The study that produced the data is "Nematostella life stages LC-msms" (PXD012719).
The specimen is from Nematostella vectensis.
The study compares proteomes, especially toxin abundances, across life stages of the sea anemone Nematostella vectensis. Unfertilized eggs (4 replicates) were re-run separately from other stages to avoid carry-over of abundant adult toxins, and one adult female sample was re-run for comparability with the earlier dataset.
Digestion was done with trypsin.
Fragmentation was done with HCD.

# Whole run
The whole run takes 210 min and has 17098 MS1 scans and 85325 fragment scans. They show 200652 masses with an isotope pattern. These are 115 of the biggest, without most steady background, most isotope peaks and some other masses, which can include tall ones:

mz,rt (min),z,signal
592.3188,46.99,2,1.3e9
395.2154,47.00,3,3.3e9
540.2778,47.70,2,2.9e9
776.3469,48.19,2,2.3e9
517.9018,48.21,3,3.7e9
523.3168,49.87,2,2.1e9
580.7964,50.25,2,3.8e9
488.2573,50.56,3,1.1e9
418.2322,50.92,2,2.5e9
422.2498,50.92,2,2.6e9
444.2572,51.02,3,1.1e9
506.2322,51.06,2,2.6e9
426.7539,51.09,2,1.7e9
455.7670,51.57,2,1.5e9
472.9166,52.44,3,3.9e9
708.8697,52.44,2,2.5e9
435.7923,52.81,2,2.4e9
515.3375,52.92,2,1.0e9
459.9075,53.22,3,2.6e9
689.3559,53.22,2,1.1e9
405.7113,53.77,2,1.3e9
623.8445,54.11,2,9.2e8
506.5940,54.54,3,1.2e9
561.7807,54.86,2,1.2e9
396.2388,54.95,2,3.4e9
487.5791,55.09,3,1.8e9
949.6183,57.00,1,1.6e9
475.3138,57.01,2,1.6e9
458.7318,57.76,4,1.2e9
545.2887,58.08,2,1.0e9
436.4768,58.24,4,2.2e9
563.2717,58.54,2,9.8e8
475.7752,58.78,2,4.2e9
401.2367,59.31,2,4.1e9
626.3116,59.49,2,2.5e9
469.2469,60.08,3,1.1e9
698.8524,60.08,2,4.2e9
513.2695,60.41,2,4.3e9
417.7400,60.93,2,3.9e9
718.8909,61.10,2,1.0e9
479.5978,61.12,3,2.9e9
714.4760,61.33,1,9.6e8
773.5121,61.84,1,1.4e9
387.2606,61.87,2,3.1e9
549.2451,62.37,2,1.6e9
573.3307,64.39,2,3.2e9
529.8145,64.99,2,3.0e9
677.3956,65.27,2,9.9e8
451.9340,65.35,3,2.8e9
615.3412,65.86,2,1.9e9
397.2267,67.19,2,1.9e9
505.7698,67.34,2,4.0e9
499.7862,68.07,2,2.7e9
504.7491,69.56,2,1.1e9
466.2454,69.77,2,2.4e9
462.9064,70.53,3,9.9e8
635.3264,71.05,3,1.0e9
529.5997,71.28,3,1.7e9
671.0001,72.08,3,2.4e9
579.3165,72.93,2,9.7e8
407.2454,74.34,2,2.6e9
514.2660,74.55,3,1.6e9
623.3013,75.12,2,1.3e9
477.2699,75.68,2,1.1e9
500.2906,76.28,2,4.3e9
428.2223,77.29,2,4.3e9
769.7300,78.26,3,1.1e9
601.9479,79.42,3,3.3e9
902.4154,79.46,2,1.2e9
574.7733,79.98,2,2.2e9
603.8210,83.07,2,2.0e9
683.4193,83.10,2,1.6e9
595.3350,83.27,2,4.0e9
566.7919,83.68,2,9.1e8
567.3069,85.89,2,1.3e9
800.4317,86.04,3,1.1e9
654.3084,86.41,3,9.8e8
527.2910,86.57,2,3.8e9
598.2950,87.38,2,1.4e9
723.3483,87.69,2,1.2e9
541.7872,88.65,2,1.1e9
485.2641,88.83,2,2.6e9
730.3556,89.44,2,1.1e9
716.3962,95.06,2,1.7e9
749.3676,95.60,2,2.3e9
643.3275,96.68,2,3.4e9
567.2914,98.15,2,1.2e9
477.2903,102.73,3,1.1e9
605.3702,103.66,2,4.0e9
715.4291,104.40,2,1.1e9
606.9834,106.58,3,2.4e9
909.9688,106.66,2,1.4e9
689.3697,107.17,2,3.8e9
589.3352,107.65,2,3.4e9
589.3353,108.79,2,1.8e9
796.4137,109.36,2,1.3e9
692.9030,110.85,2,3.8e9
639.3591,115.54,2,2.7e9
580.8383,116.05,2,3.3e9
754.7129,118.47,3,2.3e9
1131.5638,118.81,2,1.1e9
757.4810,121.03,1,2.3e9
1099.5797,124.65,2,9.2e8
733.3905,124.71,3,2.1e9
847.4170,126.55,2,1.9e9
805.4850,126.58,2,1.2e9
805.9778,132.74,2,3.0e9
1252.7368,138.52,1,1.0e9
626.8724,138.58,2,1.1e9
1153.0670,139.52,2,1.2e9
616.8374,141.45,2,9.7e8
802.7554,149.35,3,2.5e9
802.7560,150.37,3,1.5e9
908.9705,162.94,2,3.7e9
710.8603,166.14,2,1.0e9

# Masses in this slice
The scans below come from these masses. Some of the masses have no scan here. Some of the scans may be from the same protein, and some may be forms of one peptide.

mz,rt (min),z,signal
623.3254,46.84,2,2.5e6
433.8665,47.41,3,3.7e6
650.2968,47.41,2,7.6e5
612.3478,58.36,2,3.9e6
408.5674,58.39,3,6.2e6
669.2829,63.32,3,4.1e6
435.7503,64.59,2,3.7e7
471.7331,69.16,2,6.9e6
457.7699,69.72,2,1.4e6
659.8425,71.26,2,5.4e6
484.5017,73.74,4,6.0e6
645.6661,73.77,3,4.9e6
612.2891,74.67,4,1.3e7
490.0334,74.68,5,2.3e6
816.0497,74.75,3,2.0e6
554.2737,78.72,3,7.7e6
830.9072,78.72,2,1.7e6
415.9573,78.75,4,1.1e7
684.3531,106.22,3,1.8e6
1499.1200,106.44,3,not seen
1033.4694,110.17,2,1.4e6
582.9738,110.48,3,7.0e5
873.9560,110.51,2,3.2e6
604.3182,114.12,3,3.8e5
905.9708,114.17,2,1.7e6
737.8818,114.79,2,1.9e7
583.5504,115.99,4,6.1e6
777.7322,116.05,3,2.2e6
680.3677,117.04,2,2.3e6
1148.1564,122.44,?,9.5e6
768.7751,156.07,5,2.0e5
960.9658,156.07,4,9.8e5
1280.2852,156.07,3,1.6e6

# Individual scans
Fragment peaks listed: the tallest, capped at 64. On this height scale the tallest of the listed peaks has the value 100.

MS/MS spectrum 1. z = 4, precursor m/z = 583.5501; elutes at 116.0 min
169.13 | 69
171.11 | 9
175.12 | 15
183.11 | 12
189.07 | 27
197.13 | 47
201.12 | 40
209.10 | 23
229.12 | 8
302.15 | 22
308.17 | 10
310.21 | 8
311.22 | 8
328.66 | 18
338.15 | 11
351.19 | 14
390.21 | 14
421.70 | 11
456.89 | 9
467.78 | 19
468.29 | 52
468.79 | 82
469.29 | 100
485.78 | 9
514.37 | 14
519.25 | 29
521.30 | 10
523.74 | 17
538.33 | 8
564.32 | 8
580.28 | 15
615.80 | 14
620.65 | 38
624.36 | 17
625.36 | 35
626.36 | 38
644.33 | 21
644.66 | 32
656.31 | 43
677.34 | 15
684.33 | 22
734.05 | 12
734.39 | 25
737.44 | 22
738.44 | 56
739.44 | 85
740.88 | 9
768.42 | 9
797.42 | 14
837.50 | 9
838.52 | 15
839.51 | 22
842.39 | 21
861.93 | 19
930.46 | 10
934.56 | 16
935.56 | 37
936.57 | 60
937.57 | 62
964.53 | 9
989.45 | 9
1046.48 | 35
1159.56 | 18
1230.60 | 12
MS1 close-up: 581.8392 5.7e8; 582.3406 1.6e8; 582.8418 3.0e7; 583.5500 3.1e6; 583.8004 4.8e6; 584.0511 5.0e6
Peak assignments: y1 = 175.12, y3 = 390.21, y4 = 519.25, y5 = 656.31, y5(2+) = 328.66, y6 = 842.39, y6(2+) = 421.70, y7 = 989.45, y8 = 1046.48, y8(2+) = 523.74, y9 = 1159.56, y9(2+) = 580.28, y10 = 1230.60, y10(2+) = 615.80, y11(2+) = 684.33, y12(2+) = 740.88, y13(2+) = 797.42, y14(2+) = 861.93, y15(2+) = 930.46, y15(3+) = 620.65, y16(3+) = 644.33, y17(3+) = 677.34, y19(3+) = 734.05, b2 = 189.07, b3 = 302.15, b9 = 964.53, int. VAH = 308.17, int. AHE = 338.15, y16(3+)+i = 644.66, y19(3+)+i = 734.39
Putative peptide: MGIVAHEILHALGFWHEQSR
Posterior probability: 99%
Other possibilities: n/a
From: Metalloendopeptidase (NEMVEDRAFT_v1g7293, A7T4M8)

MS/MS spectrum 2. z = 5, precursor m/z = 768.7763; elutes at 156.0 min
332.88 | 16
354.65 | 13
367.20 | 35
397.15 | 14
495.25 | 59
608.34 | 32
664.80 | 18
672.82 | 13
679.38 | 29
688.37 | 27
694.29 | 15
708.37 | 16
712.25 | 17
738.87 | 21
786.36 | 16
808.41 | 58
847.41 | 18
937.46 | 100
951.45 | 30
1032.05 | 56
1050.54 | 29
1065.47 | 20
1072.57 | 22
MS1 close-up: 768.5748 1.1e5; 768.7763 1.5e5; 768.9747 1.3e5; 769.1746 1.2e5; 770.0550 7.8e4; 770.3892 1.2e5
Peak assignments: y3 = 367.20, y4 = 495.25, y5 = 608.34, y6 = 679.38, y7 = 808.41, y8 = 937.46, y9 = 1050.54, b9 = 1065.47, b15(2+) = 847.41, b12-18(2+) = 672.82
Putative peptide: FKPTDC(+57.02)TTNPSLIFAAAQMSEYSNLLEEAIQYGK picked at isotope +2
Posterior probability: 85%
Other possibilities: n/a
From: Transaldolase (NEMVEDRAFT_v1g177058, A7RF51)

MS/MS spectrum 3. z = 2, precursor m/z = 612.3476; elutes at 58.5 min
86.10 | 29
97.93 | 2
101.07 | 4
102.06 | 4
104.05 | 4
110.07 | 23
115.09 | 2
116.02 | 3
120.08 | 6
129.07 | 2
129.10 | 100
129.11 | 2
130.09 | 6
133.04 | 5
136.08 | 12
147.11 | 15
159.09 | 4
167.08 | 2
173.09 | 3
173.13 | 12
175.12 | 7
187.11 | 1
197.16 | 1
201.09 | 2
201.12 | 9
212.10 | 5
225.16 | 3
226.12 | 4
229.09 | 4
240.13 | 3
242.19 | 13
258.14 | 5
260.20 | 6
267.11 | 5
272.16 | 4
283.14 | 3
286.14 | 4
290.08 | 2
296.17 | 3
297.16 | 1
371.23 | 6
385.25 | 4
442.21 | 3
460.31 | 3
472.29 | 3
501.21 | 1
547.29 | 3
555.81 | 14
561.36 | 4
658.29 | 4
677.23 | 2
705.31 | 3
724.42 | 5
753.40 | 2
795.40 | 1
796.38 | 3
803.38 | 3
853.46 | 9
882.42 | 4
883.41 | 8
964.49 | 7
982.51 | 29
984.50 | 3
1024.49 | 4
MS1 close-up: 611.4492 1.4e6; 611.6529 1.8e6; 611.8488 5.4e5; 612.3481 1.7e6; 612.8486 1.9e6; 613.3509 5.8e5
Peak assignments: y1 = 147.11, y2 = 260.20, y4 = 460.31, y5 = 561.36, y6 = 724.42, y7 = 853.46, y8 = 982.51, y9(2+) = 555.81, b2 = 242.19, b3 = 371.23, b8 = 964.49, y1-18 = 129.10, y1-17 = 130.09, y9-17(2+) = 547.29, b2-17 = 225.16, L/I immonium = 86.10, E immonium = 102.06, Y immonium = 136.08
Putative peptide: LKEEYTSLIK
Posterior probability: 99%
Other possibilities: n/a
From: Ubiquitin-fold modifier-conjugating enzyme 1 (v1g214407, A7SM54)

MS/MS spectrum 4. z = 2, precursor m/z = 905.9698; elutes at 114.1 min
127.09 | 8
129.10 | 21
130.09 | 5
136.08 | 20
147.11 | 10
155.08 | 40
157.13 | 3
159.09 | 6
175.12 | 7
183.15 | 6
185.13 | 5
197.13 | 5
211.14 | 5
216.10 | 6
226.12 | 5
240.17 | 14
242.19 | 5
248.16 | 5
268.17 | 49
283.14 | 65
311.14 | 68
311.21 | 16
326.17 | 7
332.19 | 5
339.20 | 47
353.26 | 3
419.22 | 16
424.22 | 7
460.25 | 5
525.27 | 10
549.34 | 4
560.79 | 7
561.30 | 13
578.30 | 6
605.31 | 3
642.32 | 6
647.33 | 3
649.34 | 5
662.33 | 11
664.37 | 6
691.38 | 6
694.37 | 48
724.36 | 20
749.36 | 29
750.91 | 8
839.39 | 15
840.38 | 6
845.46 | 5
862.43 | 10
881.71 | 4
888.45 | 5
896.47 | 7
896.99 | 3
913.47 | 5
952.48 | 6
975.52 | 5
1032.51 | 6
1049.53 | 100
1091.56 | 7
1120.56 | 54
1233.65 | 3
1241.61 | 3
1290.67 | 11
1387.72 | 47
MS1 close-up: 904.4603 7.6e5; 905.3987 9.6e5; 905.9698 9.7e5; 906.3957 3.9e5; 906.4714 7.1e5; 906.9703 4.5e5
Peak assignments: y1 = 147.11, y3 = 332.19, y4 = 460.25, y5 = 561.30, y6 = 724.36, y7 = 839.39, y9 = 1049.53, y9(2+) = 525.27, y10 = 1120.56, y10(2+) = 560.79, y11 = 1233.65, y12 = 1290.67, y13 = 1387.72, y13(2+) = 694.37, y14(2+) = 750.91, b2 = 311.14, b3 = 424.22, b5 = 578.30, b6 = 691.38, y1-18 = 129.10, y1-17 = 130.09, y9-17 = 1032.51, a2 = 283.14, int. PG-28 = 127.09, int. PG = 155.08, int. IA-28 = 157.13, int. LP-28 = 183.15, int. IA = 185.13, int. LP = 211.14, int. LPG = 268.17, int. PID = 326.17, int. PGIA = 339.20, int. PGIAPI = 549.34, Y immonium = 136.08
Putative peptide: FYLPGIAPIDYTQGQK
Posterior probability: 99%
Other possibilities: n/a
From: Transmembrane 9 superfamily member (NEMVEDRAFT_v1g240907, A7RV70)

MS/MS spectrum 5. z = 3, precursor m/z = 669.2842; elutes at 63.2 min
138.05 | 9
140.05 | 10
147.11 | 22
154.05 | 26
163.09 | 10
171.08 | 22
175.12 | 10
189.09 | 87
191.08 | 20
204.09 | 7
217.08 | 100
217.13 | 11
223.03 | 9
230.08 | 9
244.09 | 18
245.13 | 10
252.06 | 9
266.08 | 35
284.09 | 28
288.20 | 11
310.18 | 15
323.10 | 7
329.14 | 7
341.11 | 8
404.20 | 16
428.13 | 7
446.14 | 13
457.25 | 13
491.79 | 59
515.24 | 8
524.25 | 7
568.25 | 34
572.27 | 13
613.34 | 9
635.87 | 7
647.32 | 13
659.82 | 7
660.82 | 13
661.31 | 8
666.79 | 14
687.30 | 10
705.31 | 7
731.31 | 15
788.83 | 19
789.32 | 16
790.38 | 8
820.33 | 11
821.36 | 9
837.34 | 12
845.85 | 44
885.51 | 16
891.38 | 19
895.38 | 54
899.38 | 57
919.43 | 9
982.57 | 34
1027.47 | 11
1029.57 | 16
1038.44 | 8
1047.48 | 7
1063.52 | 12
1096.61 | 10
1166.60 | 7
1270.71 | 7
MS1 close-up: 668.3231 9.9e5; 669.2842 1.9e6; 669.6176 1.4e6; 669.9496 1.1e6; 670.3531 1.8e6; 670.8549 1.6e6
Peak assignments: y1 = 147.11, y2 = 310.18, y3 = 457.25, y4 = 572.27, y5 = 687.30, y7 = 899.38, y8 = 1027.47, y11(2+) = 666.79, y12(2+) = 731.31, y13(2+) = 788.83, y14(2+) = 845.85, y15(2+) = 895.38, b2 = 217.08, y14-17(2+) = 837.34, a2 = 189.09, int. ND = 230.08
Putative peptide: SEVNDESSMKPDDDFYK
Posterior probability: 99%
Other possibilities: n/a
From: Gelsolin-like domain-containing protein (NEMVEDRAFT_v1g158484, A7RGV0)

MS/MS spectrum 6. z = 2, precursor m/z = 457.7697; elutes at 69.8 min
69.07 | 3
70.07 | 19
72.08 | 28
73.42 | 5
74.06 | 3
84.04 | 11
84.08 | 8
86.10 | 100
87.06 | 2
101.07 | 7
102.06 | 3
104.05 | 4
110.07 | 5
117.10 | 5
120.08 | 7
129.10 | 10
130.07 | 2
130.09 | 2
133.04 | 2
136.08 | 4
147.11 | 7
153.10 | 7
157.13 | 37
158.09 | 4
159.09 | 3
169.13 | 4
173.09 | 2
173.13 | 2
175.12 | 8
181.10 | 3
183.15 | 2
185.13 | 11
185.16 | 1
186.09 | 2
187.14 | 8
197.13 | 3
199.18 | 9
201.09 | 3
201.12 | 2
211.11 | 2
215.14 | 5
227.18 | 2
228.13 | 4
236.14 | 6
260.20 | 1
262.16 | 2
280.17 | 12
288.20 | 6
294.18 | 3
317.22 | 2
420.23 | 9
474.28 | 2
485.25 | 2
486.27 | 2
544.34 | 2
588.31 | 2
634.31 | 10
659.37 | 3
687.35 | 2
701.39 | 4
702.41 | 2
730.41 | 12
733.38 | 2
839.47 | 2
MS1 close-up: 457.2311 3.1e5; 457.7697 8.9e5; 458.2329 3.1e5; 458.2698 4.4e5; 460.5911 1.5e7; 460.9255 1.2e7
Peak assignments: y1 = 147.11, y2 = 260.20, y3 = 317.22, y5 = 544.34, y6 = 659.37, y7 = 730.41, b2 = 185.13, y1-18 = 129.10, y1-17 = 130.09, a2 = 157.13, K-17 immonium = 84.08, L/I immonium = 86.10, N immonium = 87.06
Putative peptide: ALADNLGLK
Posterior probability: 99%
Other possibilities: n/a
From: small monomeric GTPase (NEMVEDRAFT_v1g227824, A7RER3)

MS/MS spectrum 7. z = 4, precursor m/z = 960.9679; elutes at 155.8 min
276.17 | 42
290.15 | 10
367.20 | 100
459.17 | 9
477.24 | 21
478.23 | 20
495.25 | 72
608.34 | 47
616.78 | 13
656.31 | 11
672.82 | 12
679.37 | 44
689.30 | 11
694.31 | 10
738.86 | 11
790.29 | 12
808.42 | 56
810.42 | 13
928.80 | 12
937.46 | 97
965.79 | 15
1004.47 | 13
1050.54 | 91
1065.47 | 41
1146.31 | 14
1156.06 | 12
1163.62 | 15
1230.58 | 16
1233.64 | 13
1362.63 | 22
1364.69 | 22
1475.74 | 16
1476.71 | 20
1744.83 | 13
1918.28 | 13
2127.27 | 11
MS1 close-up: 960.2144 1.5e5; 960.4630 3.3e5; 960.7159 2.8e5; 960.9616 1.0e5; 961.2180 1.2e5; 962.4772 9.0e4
Peak assignments: y3 = 367.20, y4 = 495.25, y5 = 608.34, y6 = 679.37, y7 = 808.42, y8 = 937.46, y9 = 1050.54, y10 = 1163.62, y12 = 1364.69, b2 = 276.17, b9 = 1065.47, b12 = 1362.63, b13 = 1475.74, b21(2+) = 1156.06, y4-18 = 477.24, y4-17 = 478.23, b11-17(2+) = 616.78, b12-18(2+) = 672.82, int. FAA = 290.15
Putative peptide: FKPTDC(+57.02)TTNPSLIFAAAQMSEYSNLLEEAIQYGK picked at isotope +3
Posterior probability: 85%
Other possibilities: n/a
From: Transaldolase (NEMVEDRAFT_v1g177058, A7RF51)

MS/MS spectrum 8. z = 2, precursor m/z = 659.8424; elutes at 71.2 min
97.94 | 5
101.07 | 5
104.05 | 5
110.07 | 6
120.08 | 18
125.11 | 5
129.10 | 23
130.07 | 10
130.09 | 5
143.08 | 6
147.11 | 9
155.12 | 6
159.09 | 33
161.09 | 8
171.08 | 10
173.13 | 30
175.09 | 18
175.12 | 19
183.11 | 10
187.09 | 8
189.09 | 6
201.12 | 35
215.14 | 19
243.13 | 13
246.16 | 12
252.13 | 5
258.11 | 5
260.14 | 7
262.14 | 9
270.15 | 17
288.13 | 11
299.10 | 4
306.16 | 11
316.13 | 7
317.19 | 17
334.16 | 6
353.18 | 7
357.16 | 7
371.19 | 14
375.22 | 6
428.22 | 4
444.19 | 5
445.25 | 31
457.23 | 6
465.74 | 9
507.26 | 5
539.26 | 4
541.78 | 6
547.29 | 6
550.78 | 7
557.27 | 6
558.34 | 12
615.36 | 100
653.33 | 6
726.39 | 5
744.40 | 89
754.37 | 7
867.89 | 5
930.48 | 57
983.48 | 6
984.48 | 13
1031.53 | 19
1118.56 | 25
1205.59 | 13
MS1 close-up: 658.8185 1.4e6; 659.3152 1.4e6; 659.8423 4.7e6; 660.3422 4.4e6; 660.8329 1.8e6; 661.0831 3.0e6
Peak assignments: y1 = 175.12, y2 = 246.16, y3 = 317.19, y4 = 445.25, y5 = 558.34, y6 = 615.36, y7 = 744.40, y8 = 930.48, y8(2+) = 465.74, y9 = 1031.53, y10 = 1118.56, y11 = 1205.59, b2 = 201.12, y4-17 = 428.22, y7-18 = 726.39, y8-17(2+) = 457.23, y9-18(2+) = 507.26, y10-18(2+) = 550.78, b2-18 = 183.11, b3-18 = 270.15, b4-18 = 371.19, b5-18 = 557.27, b9-18 = 984.48, a2 = 173.13, int. AA = 143.08, int. ST-28 = 161.09, int. ST-18 = 171.08, int. ST = 189.09, int. TW-28 = 260.14, int. TW = 288.13, int. WE = 316.13, Q immonium = 101.07, W immonium = 159.09
Putative peptide: LSSTWEGIQAAR
Posterior probability: 99%
Other possibilities: n/a
From: Transaldolase (NEMVEDRAFT_v1g177058, A7RF51)

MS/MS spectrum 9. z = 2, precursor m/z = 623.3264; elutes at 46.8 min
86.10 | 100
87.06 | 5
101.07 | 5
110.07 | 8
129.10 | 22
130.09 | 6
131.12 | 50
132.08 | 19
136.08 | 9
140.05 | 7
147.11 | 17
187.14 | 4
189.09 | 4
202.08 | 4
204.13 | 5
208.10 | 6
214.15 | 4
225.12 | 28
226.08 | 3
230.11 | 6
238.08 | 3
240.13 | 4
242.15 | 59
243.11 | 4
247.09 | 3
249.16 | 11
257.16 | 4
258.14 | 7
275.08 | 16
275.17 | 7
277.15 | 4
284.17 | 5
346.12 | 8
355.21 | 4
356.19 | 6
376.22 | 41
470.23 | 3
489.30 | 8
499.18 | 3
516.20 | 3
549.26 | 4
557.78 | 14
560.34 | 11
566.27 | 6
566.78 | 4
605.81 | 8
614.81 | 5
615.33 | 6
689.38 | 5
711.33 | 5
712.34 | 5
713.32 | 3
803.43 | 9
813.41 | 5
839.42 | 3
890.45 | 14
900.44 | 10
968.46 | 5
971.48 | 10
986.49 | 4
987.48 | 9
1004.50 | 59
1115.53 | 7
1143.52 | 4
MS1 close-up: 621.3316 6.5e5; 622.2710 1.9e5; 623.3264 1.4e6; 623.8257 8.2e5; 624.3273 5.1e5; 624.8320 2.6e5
Peak assignments: y1 = 147.11, y2 = 275.17, y3 = 376.22, y4 = 489.30, y5 = 560.34, y6 = 689.38, y7 = 803.43, y8 = 890.45, y9 = 1004.50, y10(2+) = 566.78, b2 = 242.15, b3 = 356.19, b9 = 971.48, y1-18 = 129.10, y1-17 = 130.09, y2-18 = 257.16, y2-17 = 258.14, y9-18 = 986.49, y9-17 = 987.48, y10-17 = 1115.53, y10-18(2+) = 557.78, b2-17 = 225.12, a2 = 214.15, parent-17(2+) = 614.81, int. NS = 202.08, int. TQ = 230.11, int. QN = 243.11, L/I immonium = 86.10, N immonium = 87.06, Q immonium = 101.07
Putative peptide: LQNSNEAITQK
Posterior probability: 99%
Other possibilities: n/a
From: Transaldolase (NEMVEDRAFT_v1g177058, A7RF51)

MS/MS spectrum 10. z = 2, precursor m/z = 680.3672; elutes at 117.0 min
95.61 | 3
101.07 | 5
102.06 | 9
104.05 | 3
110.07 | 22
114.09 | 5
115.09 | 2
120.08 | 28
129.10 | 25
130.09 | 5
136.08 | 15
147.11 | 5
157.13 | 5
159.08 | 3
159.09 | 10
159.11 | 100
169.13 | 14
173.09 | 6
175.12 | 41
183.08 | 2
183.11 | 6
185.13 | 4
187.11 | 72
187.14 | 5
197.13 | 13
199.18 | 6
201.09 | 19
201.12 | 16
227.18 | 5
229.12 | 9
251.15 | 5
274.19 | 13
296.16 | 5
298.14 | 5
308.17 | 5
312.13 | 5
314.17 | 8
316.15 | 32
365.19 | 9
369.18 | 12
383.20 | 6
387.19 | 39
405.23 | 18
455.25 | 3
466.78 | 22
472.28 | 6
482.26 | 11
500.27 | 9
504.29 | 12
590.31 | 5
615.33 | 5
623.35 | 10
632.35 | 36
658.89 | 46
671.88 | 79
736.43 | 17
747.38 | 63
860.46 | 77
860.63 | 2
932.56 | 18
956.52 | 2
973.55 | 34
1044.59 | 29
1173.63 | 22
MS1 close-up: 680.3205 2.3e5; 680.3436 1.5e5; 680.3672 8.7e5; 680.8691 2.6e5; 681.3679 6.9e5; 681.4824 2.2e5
Peak assignments: y1 = 175.12, y2 = 274.19, y3 = 405.23, y4 = 504.29, y5 = 632.35, y6 = 747.38, y7 = 860.46, y8 = 973.55, y9 = 1044.59, y10 = 1173.63, b2 = 187.11, b3 = 316.15, b4 = 387.19, b5 = 500.27, y5-17 = 615.33, y6-18(2+) = 365.19, y8-17 = 956.52, b3-18 = 298.14, b4-18 = 369.18, b5-18 = 482.26, a2 = 159.11, a5 = 472.28, int. AL-28 = 157.13, int. EA-28 = 173.09, int. EA-18 = 183.08, int. AL = 185.13, int. LL-28 = 199.18, int. EA = 201.09, int. VE-28 = 201.12, int. LL = 227.18, int. VE = 229.12, int. EAL-18 = 296.16, int. EAL = 314.17, Q immonium = 101.07, E immonium = 102.06, M immonium = 104.05
Putative peptide: SVEALLDQVMVR
Posterior probability: 99%
Other possibilities: n/a
From: small monomeric GTPase (NEMVEDRAFT_v1g227824, A7RER3)

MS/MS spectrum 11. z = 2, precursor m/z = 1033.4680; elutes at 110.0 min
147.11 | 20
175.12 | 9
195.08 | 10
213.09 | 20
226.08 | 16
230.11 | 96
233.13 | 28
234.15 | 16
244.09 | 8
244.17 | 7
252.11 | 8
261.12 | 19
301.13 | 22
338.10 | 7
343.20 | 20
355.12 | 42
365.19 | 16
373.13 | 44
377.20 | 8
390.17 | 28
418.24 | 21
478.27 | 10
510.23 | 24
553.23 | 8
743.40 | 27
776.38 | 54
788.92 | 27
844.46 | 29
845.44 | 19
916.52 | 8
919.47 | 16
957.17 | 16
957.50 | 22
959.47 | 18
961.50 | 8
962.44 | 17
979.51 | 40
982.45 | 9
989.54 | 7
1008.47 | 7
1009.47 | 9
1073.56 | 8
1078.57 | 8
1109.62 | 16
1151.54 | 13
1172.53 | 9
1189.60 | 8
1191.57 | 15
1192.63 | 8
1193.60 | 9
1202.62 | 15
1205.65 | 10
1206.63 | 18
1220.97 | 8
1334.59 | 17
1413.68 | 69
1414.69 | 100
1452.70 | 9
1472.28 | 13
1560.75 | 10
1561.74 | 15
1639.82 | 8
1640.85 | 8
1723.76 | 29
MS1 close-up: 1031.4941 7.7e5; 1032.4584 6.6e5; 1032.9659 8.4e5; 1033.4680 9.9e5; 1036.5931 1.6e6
Peak assignments: y1 = 147.11, y2 = 244.17, y6 = 776.38, y8 = 1008.47, y10 = 1334.59, y13 = 1723.76, b2 = 230.11, b3 = 343.20, b2-17 = 213.09, int. PYE = 390.17, int. PYEY = 553.23, y8+i = 1009.47
Putative peptide: TQLPYEYYTMPFC(+57.02)QPK
Posterior probability: 90%
Other possibilities: n/a
From: Transmembrane 9 superfamily member (NEMVEDRAFT_v1g240907, A7RV70)

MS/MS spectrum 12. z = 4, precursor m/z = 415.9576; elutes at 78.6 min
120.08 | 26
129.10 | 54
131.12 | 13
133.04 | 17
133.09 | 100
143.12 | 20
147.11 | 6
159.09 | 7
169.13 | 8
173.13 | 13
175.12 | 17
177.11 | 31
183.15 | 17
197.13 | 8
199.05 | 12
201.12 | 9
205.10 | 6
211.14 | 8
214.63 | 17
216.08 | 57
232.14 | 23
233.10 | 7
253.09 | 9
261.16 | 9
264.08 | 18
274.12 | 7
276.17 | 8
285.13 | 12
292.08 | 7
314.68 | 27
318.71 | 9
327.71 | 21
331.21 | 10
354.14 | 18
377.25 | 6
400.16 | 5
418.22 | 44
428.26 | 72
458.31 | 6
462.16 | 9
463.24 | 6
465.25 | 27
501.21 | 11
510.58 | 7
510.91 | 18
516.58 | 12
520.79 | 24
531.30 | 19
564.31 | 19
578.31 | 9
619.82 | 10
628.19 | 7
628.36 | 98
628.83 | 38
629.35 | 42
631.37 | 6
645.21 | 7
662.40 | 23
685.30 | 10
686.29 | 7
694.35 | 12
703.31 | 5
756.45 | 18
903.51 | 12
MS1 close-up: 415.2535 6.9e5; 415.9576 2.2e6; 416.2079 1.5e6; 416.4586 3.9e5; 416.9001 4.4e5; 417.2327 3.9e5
Peak assignments: y1 = 175.12, y2 = 232.14, y3 = 418.22, y4 = 531.30, y5 = 628.36, y5(2+) = 314.68, y6 = 756.45, y7 = 903.51, y8(2+) = 520.79, y9(2+) = 578.31, y10(2+) = 628.83, y11(2+) = 694.35, y11(3+) = 463.24, y12(3+) = 516.58, b2 = 274.12, y10-18(2+) = 619.82, int. TDH = 354.14, int. DHF = 400.16, int. TDHF = 501.21, F immonium = 120.08, C(cam) immonium = 133.04, W immonium = 159.09
Putative peptide: IC(+57.02)MTDHFKPLWGR
Posterior probability: 99%
Other possibilities: n/a
From: Ubiquitin-fold modifier-conjugating enzyme 1 (v1g214407, A7SM54)

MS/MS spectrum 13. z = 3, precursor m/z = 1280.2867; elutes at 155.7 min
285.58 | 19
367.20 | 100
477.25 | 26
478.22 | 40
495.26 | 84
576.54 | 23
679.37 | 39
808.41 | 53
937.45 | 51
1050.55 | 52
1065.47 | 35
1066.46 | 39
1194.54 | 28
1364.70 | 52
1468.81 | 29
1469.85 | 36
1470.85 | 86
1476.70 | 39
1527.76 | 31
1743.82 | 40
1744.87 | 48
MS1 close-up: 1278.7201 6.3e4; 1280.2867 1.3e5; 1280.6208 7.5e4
Peak assignments: y3 = 367.20, y4 = 495.26, y6 = 679.37, y7 = 808.41, y8 = 937.45, y9 = 1050.55, y12 = 1364.70, y13 = 1527.76, y15 = 1743.82, b9 = 1066.46, b13 = 1476.70, y4-18 = 477.25, y4-17 = 478.22
Putative peptide: FKPTDC(+57.02)TTN(+0.98)PSLIFAAAQMSEYSNLLEEAIQYGK
Posterior probability: 45%
Other possibilities: FKPTDC(+57.02)TTNPSLIFAAAQMSEYSNLLEEAIQYGK picked at isotope +1 (confidence 40%)
From: Transaldolase (NEMVEDRAFT_v1g177058, A7RF51)

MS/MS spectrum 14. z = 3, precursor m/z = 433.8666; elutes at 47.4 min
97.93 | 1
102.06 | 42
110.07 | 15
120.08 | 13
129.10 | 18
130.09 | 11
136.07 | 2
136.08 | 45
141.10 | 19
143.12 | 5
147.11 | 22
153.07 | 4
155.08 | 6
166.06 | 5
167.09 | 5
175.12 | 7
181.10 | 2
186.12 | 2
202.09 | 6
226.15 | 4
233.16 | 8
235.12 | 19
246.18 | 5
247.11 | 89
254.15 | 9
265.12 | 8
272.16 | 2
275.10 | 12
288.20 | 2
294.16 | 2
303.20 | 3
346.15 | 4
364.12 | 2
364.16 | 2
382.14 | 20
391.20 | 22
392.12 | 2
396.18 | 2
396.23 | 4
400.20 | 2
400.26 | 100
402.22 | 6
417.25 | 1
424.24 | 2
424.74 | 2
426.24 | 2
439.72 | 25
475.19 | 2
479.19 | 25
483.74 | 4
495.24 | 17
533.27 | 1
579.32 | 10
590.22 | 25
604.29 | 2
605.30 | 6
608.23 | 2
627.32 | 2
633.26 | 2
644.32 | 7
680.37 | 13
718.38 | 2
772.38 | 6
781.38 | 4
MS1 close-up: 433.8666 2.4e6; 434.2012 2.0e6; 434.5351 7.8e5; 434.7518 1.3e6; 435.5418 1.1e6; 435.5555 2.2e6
Peak assignments: y1 = 147.11, y2 = 246.18, y3 = 303.20, y4 = 400.26, y6 = 644.32, y7 = 781.38, y7(2+) = 391.20, y8(2+) = 439.72, y1-18 = 129.10, y1-17 = 130.09, y9-18(2+) = 495.24, b2-18 = 275.10, a1 = 102.06, a2 = 265.12, int. PG = 155.08, int. PH = 235.12, int. PGV = 254.15, int. EPH-18 = 346.15, int. HED-18 = 364.12, int. EPH = 364.16, int. HED = 382.14, int. PHED = 479.19, int. PHEDPG = 633.26, H immonium = 110.07, Y immonium = 136.08
Putative peptide: EYEPHEDPGVK
Posterior probability: 99%
Other possibilities: n/a
From: Transaldolase (NEMVEDRAFT_v1g177058, A7RF51)

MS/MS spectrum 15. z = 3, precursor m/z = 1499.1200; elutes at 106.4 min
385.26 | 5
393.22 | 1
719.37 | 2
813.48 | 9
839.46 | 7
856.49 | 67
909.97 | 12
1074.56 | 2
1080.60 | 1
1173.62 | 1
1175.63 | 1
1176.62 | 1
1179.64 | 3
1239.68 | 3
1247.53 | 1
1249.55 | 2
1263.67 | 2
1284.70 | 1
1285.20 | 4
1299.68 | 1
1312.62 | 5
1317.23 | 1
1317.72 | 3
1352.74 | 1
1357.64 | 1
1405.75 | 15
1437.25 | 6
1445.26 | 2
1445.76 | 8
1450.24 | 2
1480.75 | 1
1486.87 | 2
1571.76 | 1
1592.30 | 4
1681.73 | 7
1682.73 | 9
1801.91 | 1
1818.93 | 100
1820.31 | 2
Peak assignments: y30(2+) = 1818.93, b8 = 856.49, b10 = 1074.56, b11 = 1175.63
Putative peptide: AIIVSC(+57.02)VLSMTQVGYIIRIHMVSYLIAWSLVC(+57.02)TWYAFK picked at isotope +3
Posterior probability: 50%
Other possibilities: HATTTIQRPSVALQQPYSALASRYNNHTASFRHATTTIQR (confidence 10%)
From: G-protein coupled receptors family 3 profile domain-containing protein (NEMVEDRAFT_v1g205522, A7S1X6), if the peptide is right

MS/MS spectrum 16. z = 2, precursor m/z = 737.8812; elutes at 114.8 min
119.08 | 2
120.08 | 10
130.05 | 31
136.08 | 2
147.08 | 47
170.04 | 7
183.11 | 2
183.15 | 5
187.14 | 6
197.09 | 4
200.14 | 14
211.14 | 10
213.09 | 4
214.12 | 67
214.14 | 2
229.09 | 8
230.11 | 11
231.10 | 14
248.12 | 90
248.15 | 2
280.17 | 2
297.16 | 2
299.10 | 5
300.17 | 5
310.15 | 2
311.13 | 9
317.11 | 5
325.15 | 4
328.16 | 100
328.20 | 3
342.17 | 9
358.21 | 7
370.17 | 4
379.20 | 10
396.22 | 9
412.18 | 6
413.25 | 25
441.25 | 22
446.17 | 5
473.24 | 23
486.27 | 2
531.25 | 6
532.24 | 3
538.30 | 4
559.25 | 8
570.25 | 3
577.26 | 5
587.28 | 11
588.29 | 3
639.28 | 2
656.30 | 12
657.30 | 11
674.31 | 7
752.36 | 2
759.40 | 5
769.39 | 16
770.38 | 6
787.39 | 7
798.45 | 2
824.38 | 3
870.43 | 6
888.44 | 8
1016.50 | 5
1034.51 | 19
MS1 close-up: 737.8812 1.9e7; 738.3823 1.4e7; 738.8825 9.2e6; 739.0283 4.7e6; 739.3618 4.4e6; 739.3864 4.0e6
Peak assignments: no ion series assigned
Putative peptide: not identified

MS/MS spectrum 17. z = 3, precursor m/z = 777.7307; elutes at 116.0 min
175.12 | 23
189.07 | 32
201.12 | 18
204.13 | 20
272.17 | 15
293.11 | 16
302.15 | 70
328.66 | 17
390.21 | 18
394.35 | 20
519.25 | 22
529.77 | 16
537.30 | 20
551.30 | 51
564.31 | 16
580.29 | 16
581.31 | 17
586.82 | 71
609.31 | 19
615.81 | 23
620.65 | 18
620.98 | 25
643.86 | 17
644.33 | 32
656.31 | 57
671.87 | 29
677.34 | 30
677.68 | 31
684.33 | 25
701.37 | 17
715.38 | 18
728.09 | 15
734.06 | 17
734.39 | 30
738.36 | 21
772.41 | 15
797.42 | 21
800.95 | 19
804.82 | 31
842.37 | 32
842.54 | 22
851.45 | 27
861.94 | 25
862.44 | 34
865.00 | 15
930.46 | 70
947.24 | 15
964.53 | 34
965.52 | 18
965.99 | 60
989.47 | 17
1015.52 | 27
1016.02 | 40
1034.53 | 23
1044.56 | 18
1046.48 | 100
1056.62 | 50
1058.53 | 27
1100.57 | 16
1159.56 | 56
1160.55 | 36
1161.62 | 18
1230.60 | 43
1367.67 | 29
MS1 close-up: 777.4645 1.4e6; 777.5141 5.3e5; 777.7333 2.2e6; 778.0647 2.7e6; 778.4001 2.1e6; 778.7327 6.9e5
The same neutral mass as scan 1, in a different charge state and at about the same time. Shared peaks include scan 1's y9, y9(2+), y10, y10(2+), y11(2+), y13(2+), y14(2+) and y15(2+).
Peak assignments: y1 = 175.12, y3 = 390.21, y4 = 519.25, y5 = 656.31, y5(2+) = 328.66, y7 = 989.47, y8 = 1046.48, y9 = 1159.56, y9(2+) = 580.29, y10 = 1230.60, y10(2+) = 615.81, y11 = 1367.67, y11(2+) = 684.33, y13(2+) = 797.42, y14(2+) = 861.94, y15(2+) = 930.46, y16(2+) = 965.99, y17(2+) = 1015.52, y19(2+) = 1100.57, b2 = 189.07, b3 = 302.15, b6 = 609.31, b7 = 738.36, b8 = 851.45, b9 = 964.53, b10(2+) = 551.30, b11(2+) = 586.82, b13(2+) = 671.87, y14(2+)+i = 862.44, y17(2+)+i = 1016.02
Putative peptide: MGIVAHEILHALGFWHEQSR
Posterior probability: 99%
Other possibilities: n/a
From: Metalloendopeptidase (NEMVEDRAFT_v1g7293, A7T4M8)

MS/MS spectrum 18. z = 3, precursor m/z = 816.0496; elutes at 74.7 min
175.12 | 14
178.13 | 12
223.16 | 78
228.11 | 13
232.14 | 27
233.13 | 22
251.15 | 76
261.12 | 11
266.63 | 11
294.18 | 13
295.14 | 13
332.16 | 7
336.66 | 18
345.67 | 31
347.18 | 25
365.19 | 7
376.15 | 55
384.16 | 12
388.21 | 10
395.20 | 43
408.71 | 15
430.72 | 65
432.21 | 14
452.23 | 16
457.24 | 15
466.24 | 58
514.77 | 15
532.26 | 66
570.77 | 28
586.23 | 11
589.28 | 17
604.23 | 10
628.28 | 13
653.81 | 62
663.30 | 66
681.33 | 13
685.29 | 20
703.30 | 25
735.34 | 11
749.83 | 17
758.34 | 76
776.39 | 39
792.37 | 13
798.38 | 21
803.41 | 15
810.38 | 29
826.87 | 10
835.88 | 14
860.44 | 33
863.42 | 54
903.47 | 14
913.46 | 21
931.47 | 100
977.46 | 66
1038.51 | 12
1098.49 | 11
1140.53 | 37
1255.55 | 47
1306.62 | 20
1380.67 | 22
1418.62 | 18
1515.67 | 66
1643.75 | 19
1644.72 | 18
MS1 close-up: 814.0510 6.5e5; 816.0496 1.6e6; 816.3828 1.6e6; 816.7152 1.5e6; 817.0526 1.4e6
Peak assignments: y1 = 175.12, y2 = 232.14, y3 = 395.20, y4 = 532.26, y4(2+) = 266.63, y5 = 663.30, y5(2+) = 332.16, y6 = 776.39, y7 = 863.42, y7(2+) = 432.21, y8 = 977.46, y9 = 1140.53, y9(2+) = 570.77, y10 = 1255.55, y10(2+) = 628.28, y11 = 1418.62, y12 = 1515.67, y12(2+) = 758.34, y19(2+) = 1098.49, b2 = 251.15, b3 = 365.19, b5 = 589.28, b5(2+) = 295.14, b6(2+) = 345.67, b7 = 803.41, b8 = 860.44, b8(2+) = 430.72, b9 = 931.47, b9(2+) = 466.24, b10(2+) = 514.77, b12 = 1306.62, b12(2+) = 653.81, b13(2+) = 735.34, b14(2+) = 792.37, b15(2+) = 835.88, y12-17(2+) = 749.83, b3-18 = 347.18, b6-18(2+) = 336.66, b9-18 = 913.46, b9-18(2+) = 457.24, b15-18(2+) = 826.87, a2 = 223.16, a9 = 903.47, parent-17(3+) = 810.38, int. PY-28 = 233.13, int. PY = 261.12, int. PYD = 376.15
Putative peptide: HLNSHTLGAPYDYNSLMHYGR
Posterior probability: 99%
Other possibilities: n/a
From: Metalloendopeptidase (NEMVEDRAFT_v1g7293, A7T4M8)

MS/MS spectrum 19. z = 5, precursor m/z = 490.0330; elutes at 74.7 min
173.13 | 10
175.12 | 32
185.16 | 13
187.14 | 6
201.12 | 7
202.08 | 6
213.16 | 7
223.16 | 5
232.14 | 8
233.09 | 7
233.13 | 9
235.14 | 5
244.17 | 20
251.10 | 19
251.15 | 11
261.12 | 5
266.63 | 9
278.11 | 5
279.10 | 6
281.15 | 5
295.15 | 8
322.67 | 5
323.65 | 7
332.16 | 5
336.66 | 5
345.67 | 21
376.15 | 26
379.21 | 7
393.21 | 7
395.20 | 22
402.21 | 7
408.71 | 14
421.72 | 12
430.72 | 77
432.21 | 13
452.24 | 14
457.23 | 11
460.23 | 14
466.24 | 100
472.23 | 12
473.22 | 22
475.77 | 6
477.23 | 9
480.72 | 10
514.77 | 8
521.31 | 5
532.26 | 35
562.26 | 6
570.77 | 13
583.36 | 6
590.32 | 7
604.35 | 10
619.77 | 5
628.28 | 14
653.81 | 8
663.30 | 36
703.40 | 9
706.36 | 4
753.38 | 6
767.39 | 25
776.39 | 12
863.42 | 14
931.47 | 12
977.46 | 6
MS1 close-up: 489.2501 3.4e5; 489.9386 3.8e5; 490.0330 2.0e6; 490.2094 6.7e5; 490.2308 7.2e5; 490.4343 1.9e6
The same neutral mass as scan 18, in a different charge state and at about the same time. The peaks in common include that scan's y5, y5(2+), y6, y7, y7(2+), y8, y9(2+) and y10(2+).
Peak assignments: y1 = 175.12, y2 = 232.14, y3 = 395.20, y4 = 532.26, y4(2+) = 266.63, y5 = 663.30, y5(2+) = 332.16, y6 = 776.39, y7 = 863.42, y7(2+) = 432.21, y8 = 977.46, y9(2+) = 570.77, y10(2+) = 628.28, b2 = 251.15, b5(2+) = 295.15, b6(2+) = 345.67, b7(2+) = 402.21, b8(2+) = 430.72, b9 = 931.47, b9(2+) = 466.24, b10(2+) = 514.77, b12(2+) = 653.81, y8-17(2+) = 480.72, y9-17(2+) = 562.26, y10-17(2+) = 619.77, b6-18(2+) = 336.66, b7-18(2+) = 393.21, b8-18(2+) = 421.72, b9-18(2+) = 457.23, a2 = 223.16, int. SL-28 = 173.13, int. SL = 201.12, int. NS = 202.08, int. PY-28 = 233.13, int. YD-28 = 251.10, int. PY = 261.12, int. YN = 278.11, int. YD = 279.10, int. PYD = 376.15
Putative peptide: HLNSHTLGAPYDYNSLMHYGR
Posterior probability: 99%
Other possibilities: n/a
From: Metalloendopeptidase (NEMVEDRAFT_v1g7293, A7T4M8)

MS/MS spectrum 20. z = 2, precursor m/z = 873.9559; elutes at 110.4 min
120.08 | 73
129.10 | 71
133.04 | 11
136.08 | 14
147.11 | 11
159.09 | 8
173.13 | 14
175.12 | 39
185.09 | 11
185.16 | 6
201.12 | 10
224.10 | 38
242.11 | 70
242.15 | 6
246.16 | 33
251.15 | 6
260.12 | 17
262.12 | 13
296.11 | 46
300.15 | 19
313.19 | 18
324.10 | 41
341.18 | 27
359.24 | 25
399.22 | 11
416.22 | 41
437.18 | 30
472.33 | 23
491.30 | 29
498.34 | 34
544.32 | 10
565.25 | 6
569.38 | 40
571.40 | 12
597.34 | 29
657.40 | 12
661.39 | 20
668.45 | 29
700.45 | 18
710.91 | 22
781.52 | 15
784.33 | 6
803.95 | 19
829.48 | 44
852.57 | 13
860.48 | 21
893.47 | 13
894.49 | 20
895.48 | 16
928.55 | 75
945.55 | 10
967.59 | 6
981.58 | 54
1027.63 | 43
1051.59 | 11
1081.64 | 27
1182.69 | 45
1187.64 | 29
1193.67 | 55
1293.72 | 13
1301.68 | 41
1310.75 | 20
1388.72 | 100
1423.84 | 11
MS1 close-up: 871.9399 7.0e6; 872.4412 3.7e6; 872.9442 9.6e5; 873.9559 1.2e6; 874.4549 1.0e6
Peak assignments: y1 = 175.12, y2 = 246.16, y3 = 359.24, y4 = 472.33, y5 = 571.40, y6 = 700.45, y7 = 829.48, y8 = 928.55, y9 = 1027.63, y10 = 1187.64, y11 = 1301.68, y12 = 1388.72, b3 = 260.12, b3-18 = 242.11, b4-18 = 341.18, C(cam) immonium = 133.04
Putative peptide: GTTVSNC(+57.02)VVEEVLLAR
Posterior probability: 99%
Other possibilities: n/a
From: Gelsolin-like domain-containing protein (NEMVEDRAFT_v1g158484, A7RGV0)

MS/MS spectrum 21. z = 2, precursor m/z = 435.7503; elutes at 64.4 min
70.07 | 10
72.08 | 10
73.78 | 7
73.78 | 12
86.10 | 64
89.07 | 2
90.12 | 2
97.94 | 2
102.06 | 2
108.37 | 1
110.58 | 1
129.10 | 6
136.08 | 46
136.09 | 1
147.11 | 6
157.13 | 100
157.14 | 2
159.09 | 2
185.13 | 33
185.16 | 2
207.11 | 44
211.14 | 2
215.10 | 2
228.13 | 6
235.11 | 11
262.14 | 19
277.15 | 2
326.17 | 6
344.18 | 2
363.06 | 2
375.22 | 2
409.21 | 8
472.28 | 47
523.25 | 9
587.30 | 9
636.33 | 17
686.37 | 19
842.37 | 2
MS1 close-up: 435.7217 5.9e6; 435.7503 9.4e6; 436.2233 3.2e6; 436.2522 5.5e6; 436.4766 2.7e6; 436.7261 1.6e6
Peak assignments: y1 = 147.11, y3 = 375.22, y5 = 587.30, y6 = 686.37, b2 = 185.13, y1-18 = 129.10, a2 = 157.13, P immonium = 70.07, V immonium = 72.08, L/I immonium = 86.10, E immonium = 102.06
Putative peptide: ALVPDEVK
Posterior probability: 35%
Other possibilities: n/a
From: Transcription and mRNA export factor ENY2 (NEMVEDRAFT_v1g242695, A7S403), if the peptide is right

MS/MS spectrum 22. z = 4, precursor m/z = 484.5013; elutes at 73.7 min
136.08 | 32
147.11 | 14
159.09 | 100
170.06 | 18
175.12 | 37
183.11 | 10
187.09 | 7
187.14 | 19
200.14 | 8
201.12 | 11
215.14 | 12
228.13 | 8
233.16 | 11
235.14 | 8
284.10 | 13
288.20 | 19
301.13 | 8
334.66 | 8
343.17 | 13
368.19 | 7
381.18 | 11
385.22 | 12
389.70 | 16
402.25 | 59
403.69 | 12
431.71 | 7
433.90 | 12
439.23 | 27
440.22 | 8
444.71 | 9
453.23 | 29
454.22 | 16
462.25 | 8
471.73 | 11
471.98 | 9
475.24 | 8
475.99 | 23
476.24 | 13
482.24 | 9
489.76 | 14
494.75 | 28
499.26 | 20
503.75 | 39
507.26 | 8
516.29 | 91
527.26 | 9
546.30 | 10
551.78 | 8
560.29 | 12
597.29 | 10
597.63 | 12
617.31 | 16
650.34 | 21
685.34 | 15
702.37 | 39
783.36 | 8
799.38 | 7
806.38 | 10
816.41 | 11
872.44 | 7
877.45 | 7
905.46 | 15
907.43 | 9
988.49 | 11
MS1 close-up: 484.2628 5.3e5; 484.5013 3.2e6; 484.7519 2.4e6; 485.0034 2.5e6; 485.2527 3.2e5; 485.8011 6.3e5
Peak assignments: y1 = 175.12, y2 = 288.20, y3 = 402.25, y4 = 516.29, y5 = 702.37, y6 = 816.41, b6 = 806.38, b6(2+) = 403.69, b7 = 905.46, b7(2+) = 453.23, b8(2+) = 503.75, b9(2+) = 560.29, b10(2+) = 617.31, y3-17 = 385.22, y4-17 = 499.26, y5-17 = 685.34, y5-17(2+) = 343.17, y6-17 = 799.38, y8-17(2+) = 507.26, b7-17(2+) = 444.71, b8-18 = 988.49, b8-18(2+) = 494.75, b9-17(2+) = 551.78, a7 = 877.45, int. VT-18 = 183.11, int. TI-28 = 187.14, int. IN-28 = 200.14, int. VT = 201.12, int. TI = 215.14, int. IN = 228.13, int. NW = 301.13, Y immonium = 136.08, W immonium = 159.09
Putative peptide: KDRDQYVTINWNNIR
Posterior probability: 99%
Other possibilities: n/a
From: Metalloendopeptidase (NEMVEDRAFT_v1g7293, A7T4M8)

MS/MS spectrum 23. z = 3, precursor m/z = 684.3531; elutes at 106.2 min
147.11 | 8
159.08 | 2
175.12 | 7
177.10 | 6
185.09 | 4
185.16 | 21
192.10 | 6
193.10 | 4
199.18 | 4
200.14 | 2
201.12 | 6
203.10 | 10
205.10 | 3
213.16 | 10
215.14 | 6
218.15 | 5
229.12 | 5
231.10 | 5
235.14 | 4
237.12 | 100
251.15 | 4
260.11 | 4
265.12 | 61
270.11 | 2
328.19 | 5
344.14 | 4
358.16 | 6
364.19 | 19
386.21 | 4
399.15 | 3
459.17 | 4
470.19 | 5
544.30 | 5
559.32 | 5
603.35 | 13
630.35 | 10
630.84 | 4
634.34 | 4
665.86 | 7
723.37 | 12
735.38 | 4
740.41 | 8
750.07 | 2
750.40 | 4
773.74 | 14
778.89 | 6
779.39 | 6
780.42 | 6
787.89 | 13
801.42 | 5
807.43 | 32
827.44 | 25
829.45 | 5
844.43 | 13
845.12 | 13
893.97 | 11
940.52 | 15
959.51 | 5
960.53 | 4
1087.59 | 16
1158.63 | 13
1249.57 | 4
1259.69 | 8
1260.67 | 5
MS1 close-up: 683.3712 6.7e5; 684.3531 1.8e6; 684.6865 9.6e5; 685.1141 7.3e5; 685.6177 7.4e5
Peak assignments: y1 = 147.11, y2 = 218.15, y7 = 603.35, y8 = 740.41, y9 = 827.44, y10 = 940.52, y11 = 1087.59, y11(2+) = 544.30, y12 = 1158.63, y13 = 1259.69, y14(2+) = 665.86, y15(2+) = 723.37, y16(2+) = 787.89, y17(2+) = 844.43, y18(2+) = 893.97, b2 = 265.12, b3 = 364.19, y2-18 = 200.14, y2-17 = 201.12, y16-18(2+) = 778.89, a2 = 237.12, int. GT = 159.08, int. VI-28 = 185.16, int. VI = 213.16, int. IED = 358.16, y16-18(2+)+i = 779.39
Putative peptide: TYVIEDATAFISHGGLGTAK
Posterior probability: 99%
Other possibilities: n/a
From: nicotinamidase (NEMVEDRAFT_v1g94959, A7RVL0)

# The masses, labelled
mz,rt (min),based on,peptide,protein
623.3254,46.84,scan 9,LQNSNEAITQK,Transaldolase (A7RF51)
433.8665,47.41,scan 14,EYEPHEDPGVK,Transaldolase (A7RF51)
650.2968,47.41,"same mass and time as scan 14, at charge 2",EYEPHEDPGVK,Transaldolase (A7RF51)
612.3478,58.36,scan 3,LKEEYTSLIK,v1g214407
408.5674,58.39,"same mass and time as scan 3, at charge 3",LKEEYTSLIK,v1g214407
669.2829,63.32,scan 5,SEVNDESSMKPDDDFYK,Gelsolin-like domain-containing protein (A7RGV0)
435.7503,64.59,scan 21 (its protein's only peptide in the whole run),ALVPDEVK (only a guess),"Transcription and mRNA export factor ENY2 (A7S403), if the peptide is right (rests on one peptide)"
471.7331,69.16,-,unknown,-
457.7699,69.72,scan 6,ALADNLGLK,small monomeric GTPase (A7RER3)
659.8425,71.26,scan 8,LSSTWEGIQAAR,Transaldolase (A7RF51)
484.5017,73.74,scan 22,KDRDQYVTINWNNIR,Metalloendopeptidase (A7T4M8)
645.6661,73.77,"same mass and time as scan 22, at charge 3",KDRDQYVTINWNNIR,Metalloendopeptidase (A7T4M8)
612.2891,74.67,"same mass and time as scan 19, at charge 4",HLNSHTLGAPYDYNSLMHYGR,Metalloendopeptidase (A7T4M8)
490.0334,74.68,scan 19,HLNSHTLGAPYDYNSLMHYGR,Metalloendopeptidase (A7T4M8)
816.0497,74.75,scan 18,HLNSHTLGAPYDYNSLMHYGR,Metalloendopeptidase (A7T4M8)
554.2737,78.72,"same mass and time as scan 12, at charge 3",IC(+57.02)MTDHFKPLWGR,v1g214407
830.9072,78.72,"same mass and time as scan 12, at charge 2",IC(+57.02)MTDHFKPLWGR,v1g214407
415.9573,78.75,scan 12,IC(+57.02)MTDHFKPLWGR,v1g214407
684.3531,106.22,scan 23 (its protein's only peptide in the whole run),TYVIEDATAFISHGGLGTAK,nicotinamidase (A7RVL0) (rests on one peptide)
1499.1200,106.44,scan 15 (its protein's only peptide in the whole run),AIIVSC(+57.02)VLSMTQVGYIIRIHMVSYLIAWSLVC(+57.02)TWYAFK picked at isotope +3 (uncertain),"G-protein coupled receptors family 3 profile domain-containing protein (A7S1X6), if the peptide is right (rests on one peptide)"
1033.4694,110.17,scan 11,TQLPYEYYTMPFC(+57.02)QPK,Transmembrane 9 superfamily member (A7RV70)
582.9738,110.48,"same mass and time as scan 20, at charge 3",GTTVSNC(+57.02)VVEEVLLAR,Gelsolin-like domain-containing protein (A7RGV0)
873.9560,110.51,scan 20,GTTVSNC(+57.02)VVEEVLLAR,Gelsolin-like domain-containing protein (A7RGV0)
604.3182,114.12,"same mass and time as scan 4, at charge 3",FYLPGIAPIDYTQGQK,Transmembrane 9 superfamily member (A7RV70)
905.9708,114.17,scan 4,FYLPGIAPIDYTQGQK,Transmembrane 9 superfamily member (A7RV70)
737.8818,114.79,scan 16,unknown,-
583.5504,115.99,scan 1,MGIVAHEILHALGFWHEQSR,Metalloendopeptidase (A7T4M8)
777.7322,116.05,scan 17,MGIVAHEILHALGFWHEQSR,Metalloendopeptidase (A7T4M8)
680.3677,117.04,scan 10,SVEALLDQVMVR,small monomeric GTPase (A7RER3)
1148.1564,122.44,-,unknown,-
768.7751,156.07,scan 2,FKPTDC(+57.02)TTNPSLIFAAAQMSEYSNLLEEAIQYGK picked at isotope +2,Transaldolase (A7RF51)
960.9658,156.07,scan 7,FKPTDC(+57.02)TTNPSLIFAAAQMSEYSNLLEEAIQYGK picked at isotope +3,Transaldolase (A7RF51)
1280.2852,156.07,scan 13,FKPTDC(+57.02)TTN(+0.98)PSLIFAAAQMSEYSNLLEEAIQYGK (uncertain),Transaldolase (A7RF51)

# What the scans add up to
- Scans 1, 17, 18, 19 and 22: 3 peptides of Metalloendopeptidase (NEMVEDRAFT_v1g7293, A7T4M8). These scans cover residues 23-57 and 67-87 of its 127 residues.
- Scans 2, 7, 8, 9, 13 and 14: 4 peptides of Transaldolase (NEMVEDRAFT_v1g177058, A7RF51). These scans cover residues 27-60, 133-144, 195-205 and 253-263 of its 323 residues.
- Scans 3 and 12: 2 peptides of Ubiquitin-fold modifier-conjugating enzyme 1 (v1g214407, A7SM54). These scans cover residues 32-41 and 115-127 of its 169 residues.
- Scans 4 and 11: 2 peptides of Transmembrane 9 superfamily member (NEMVEDRAFT_v1g240907, A7RV70). These scans cover residues 34-49 and 62-77 of its 702 residues.
- Scans 5 and 20: 2 peptides of Gelsolin-like domain-containing protein (NEMVEDRAFT_v1g158484, A7RGV0). These scans cover residues 173-188 and 238-254 of its 371 residues.
- Scans 6 and 10: 2 peptides of small monomeric GTPase (NEMVEDRAFT_v1g227824, A7RER3). These scans cover residues 153-161 and 176-187 of its 227 residues.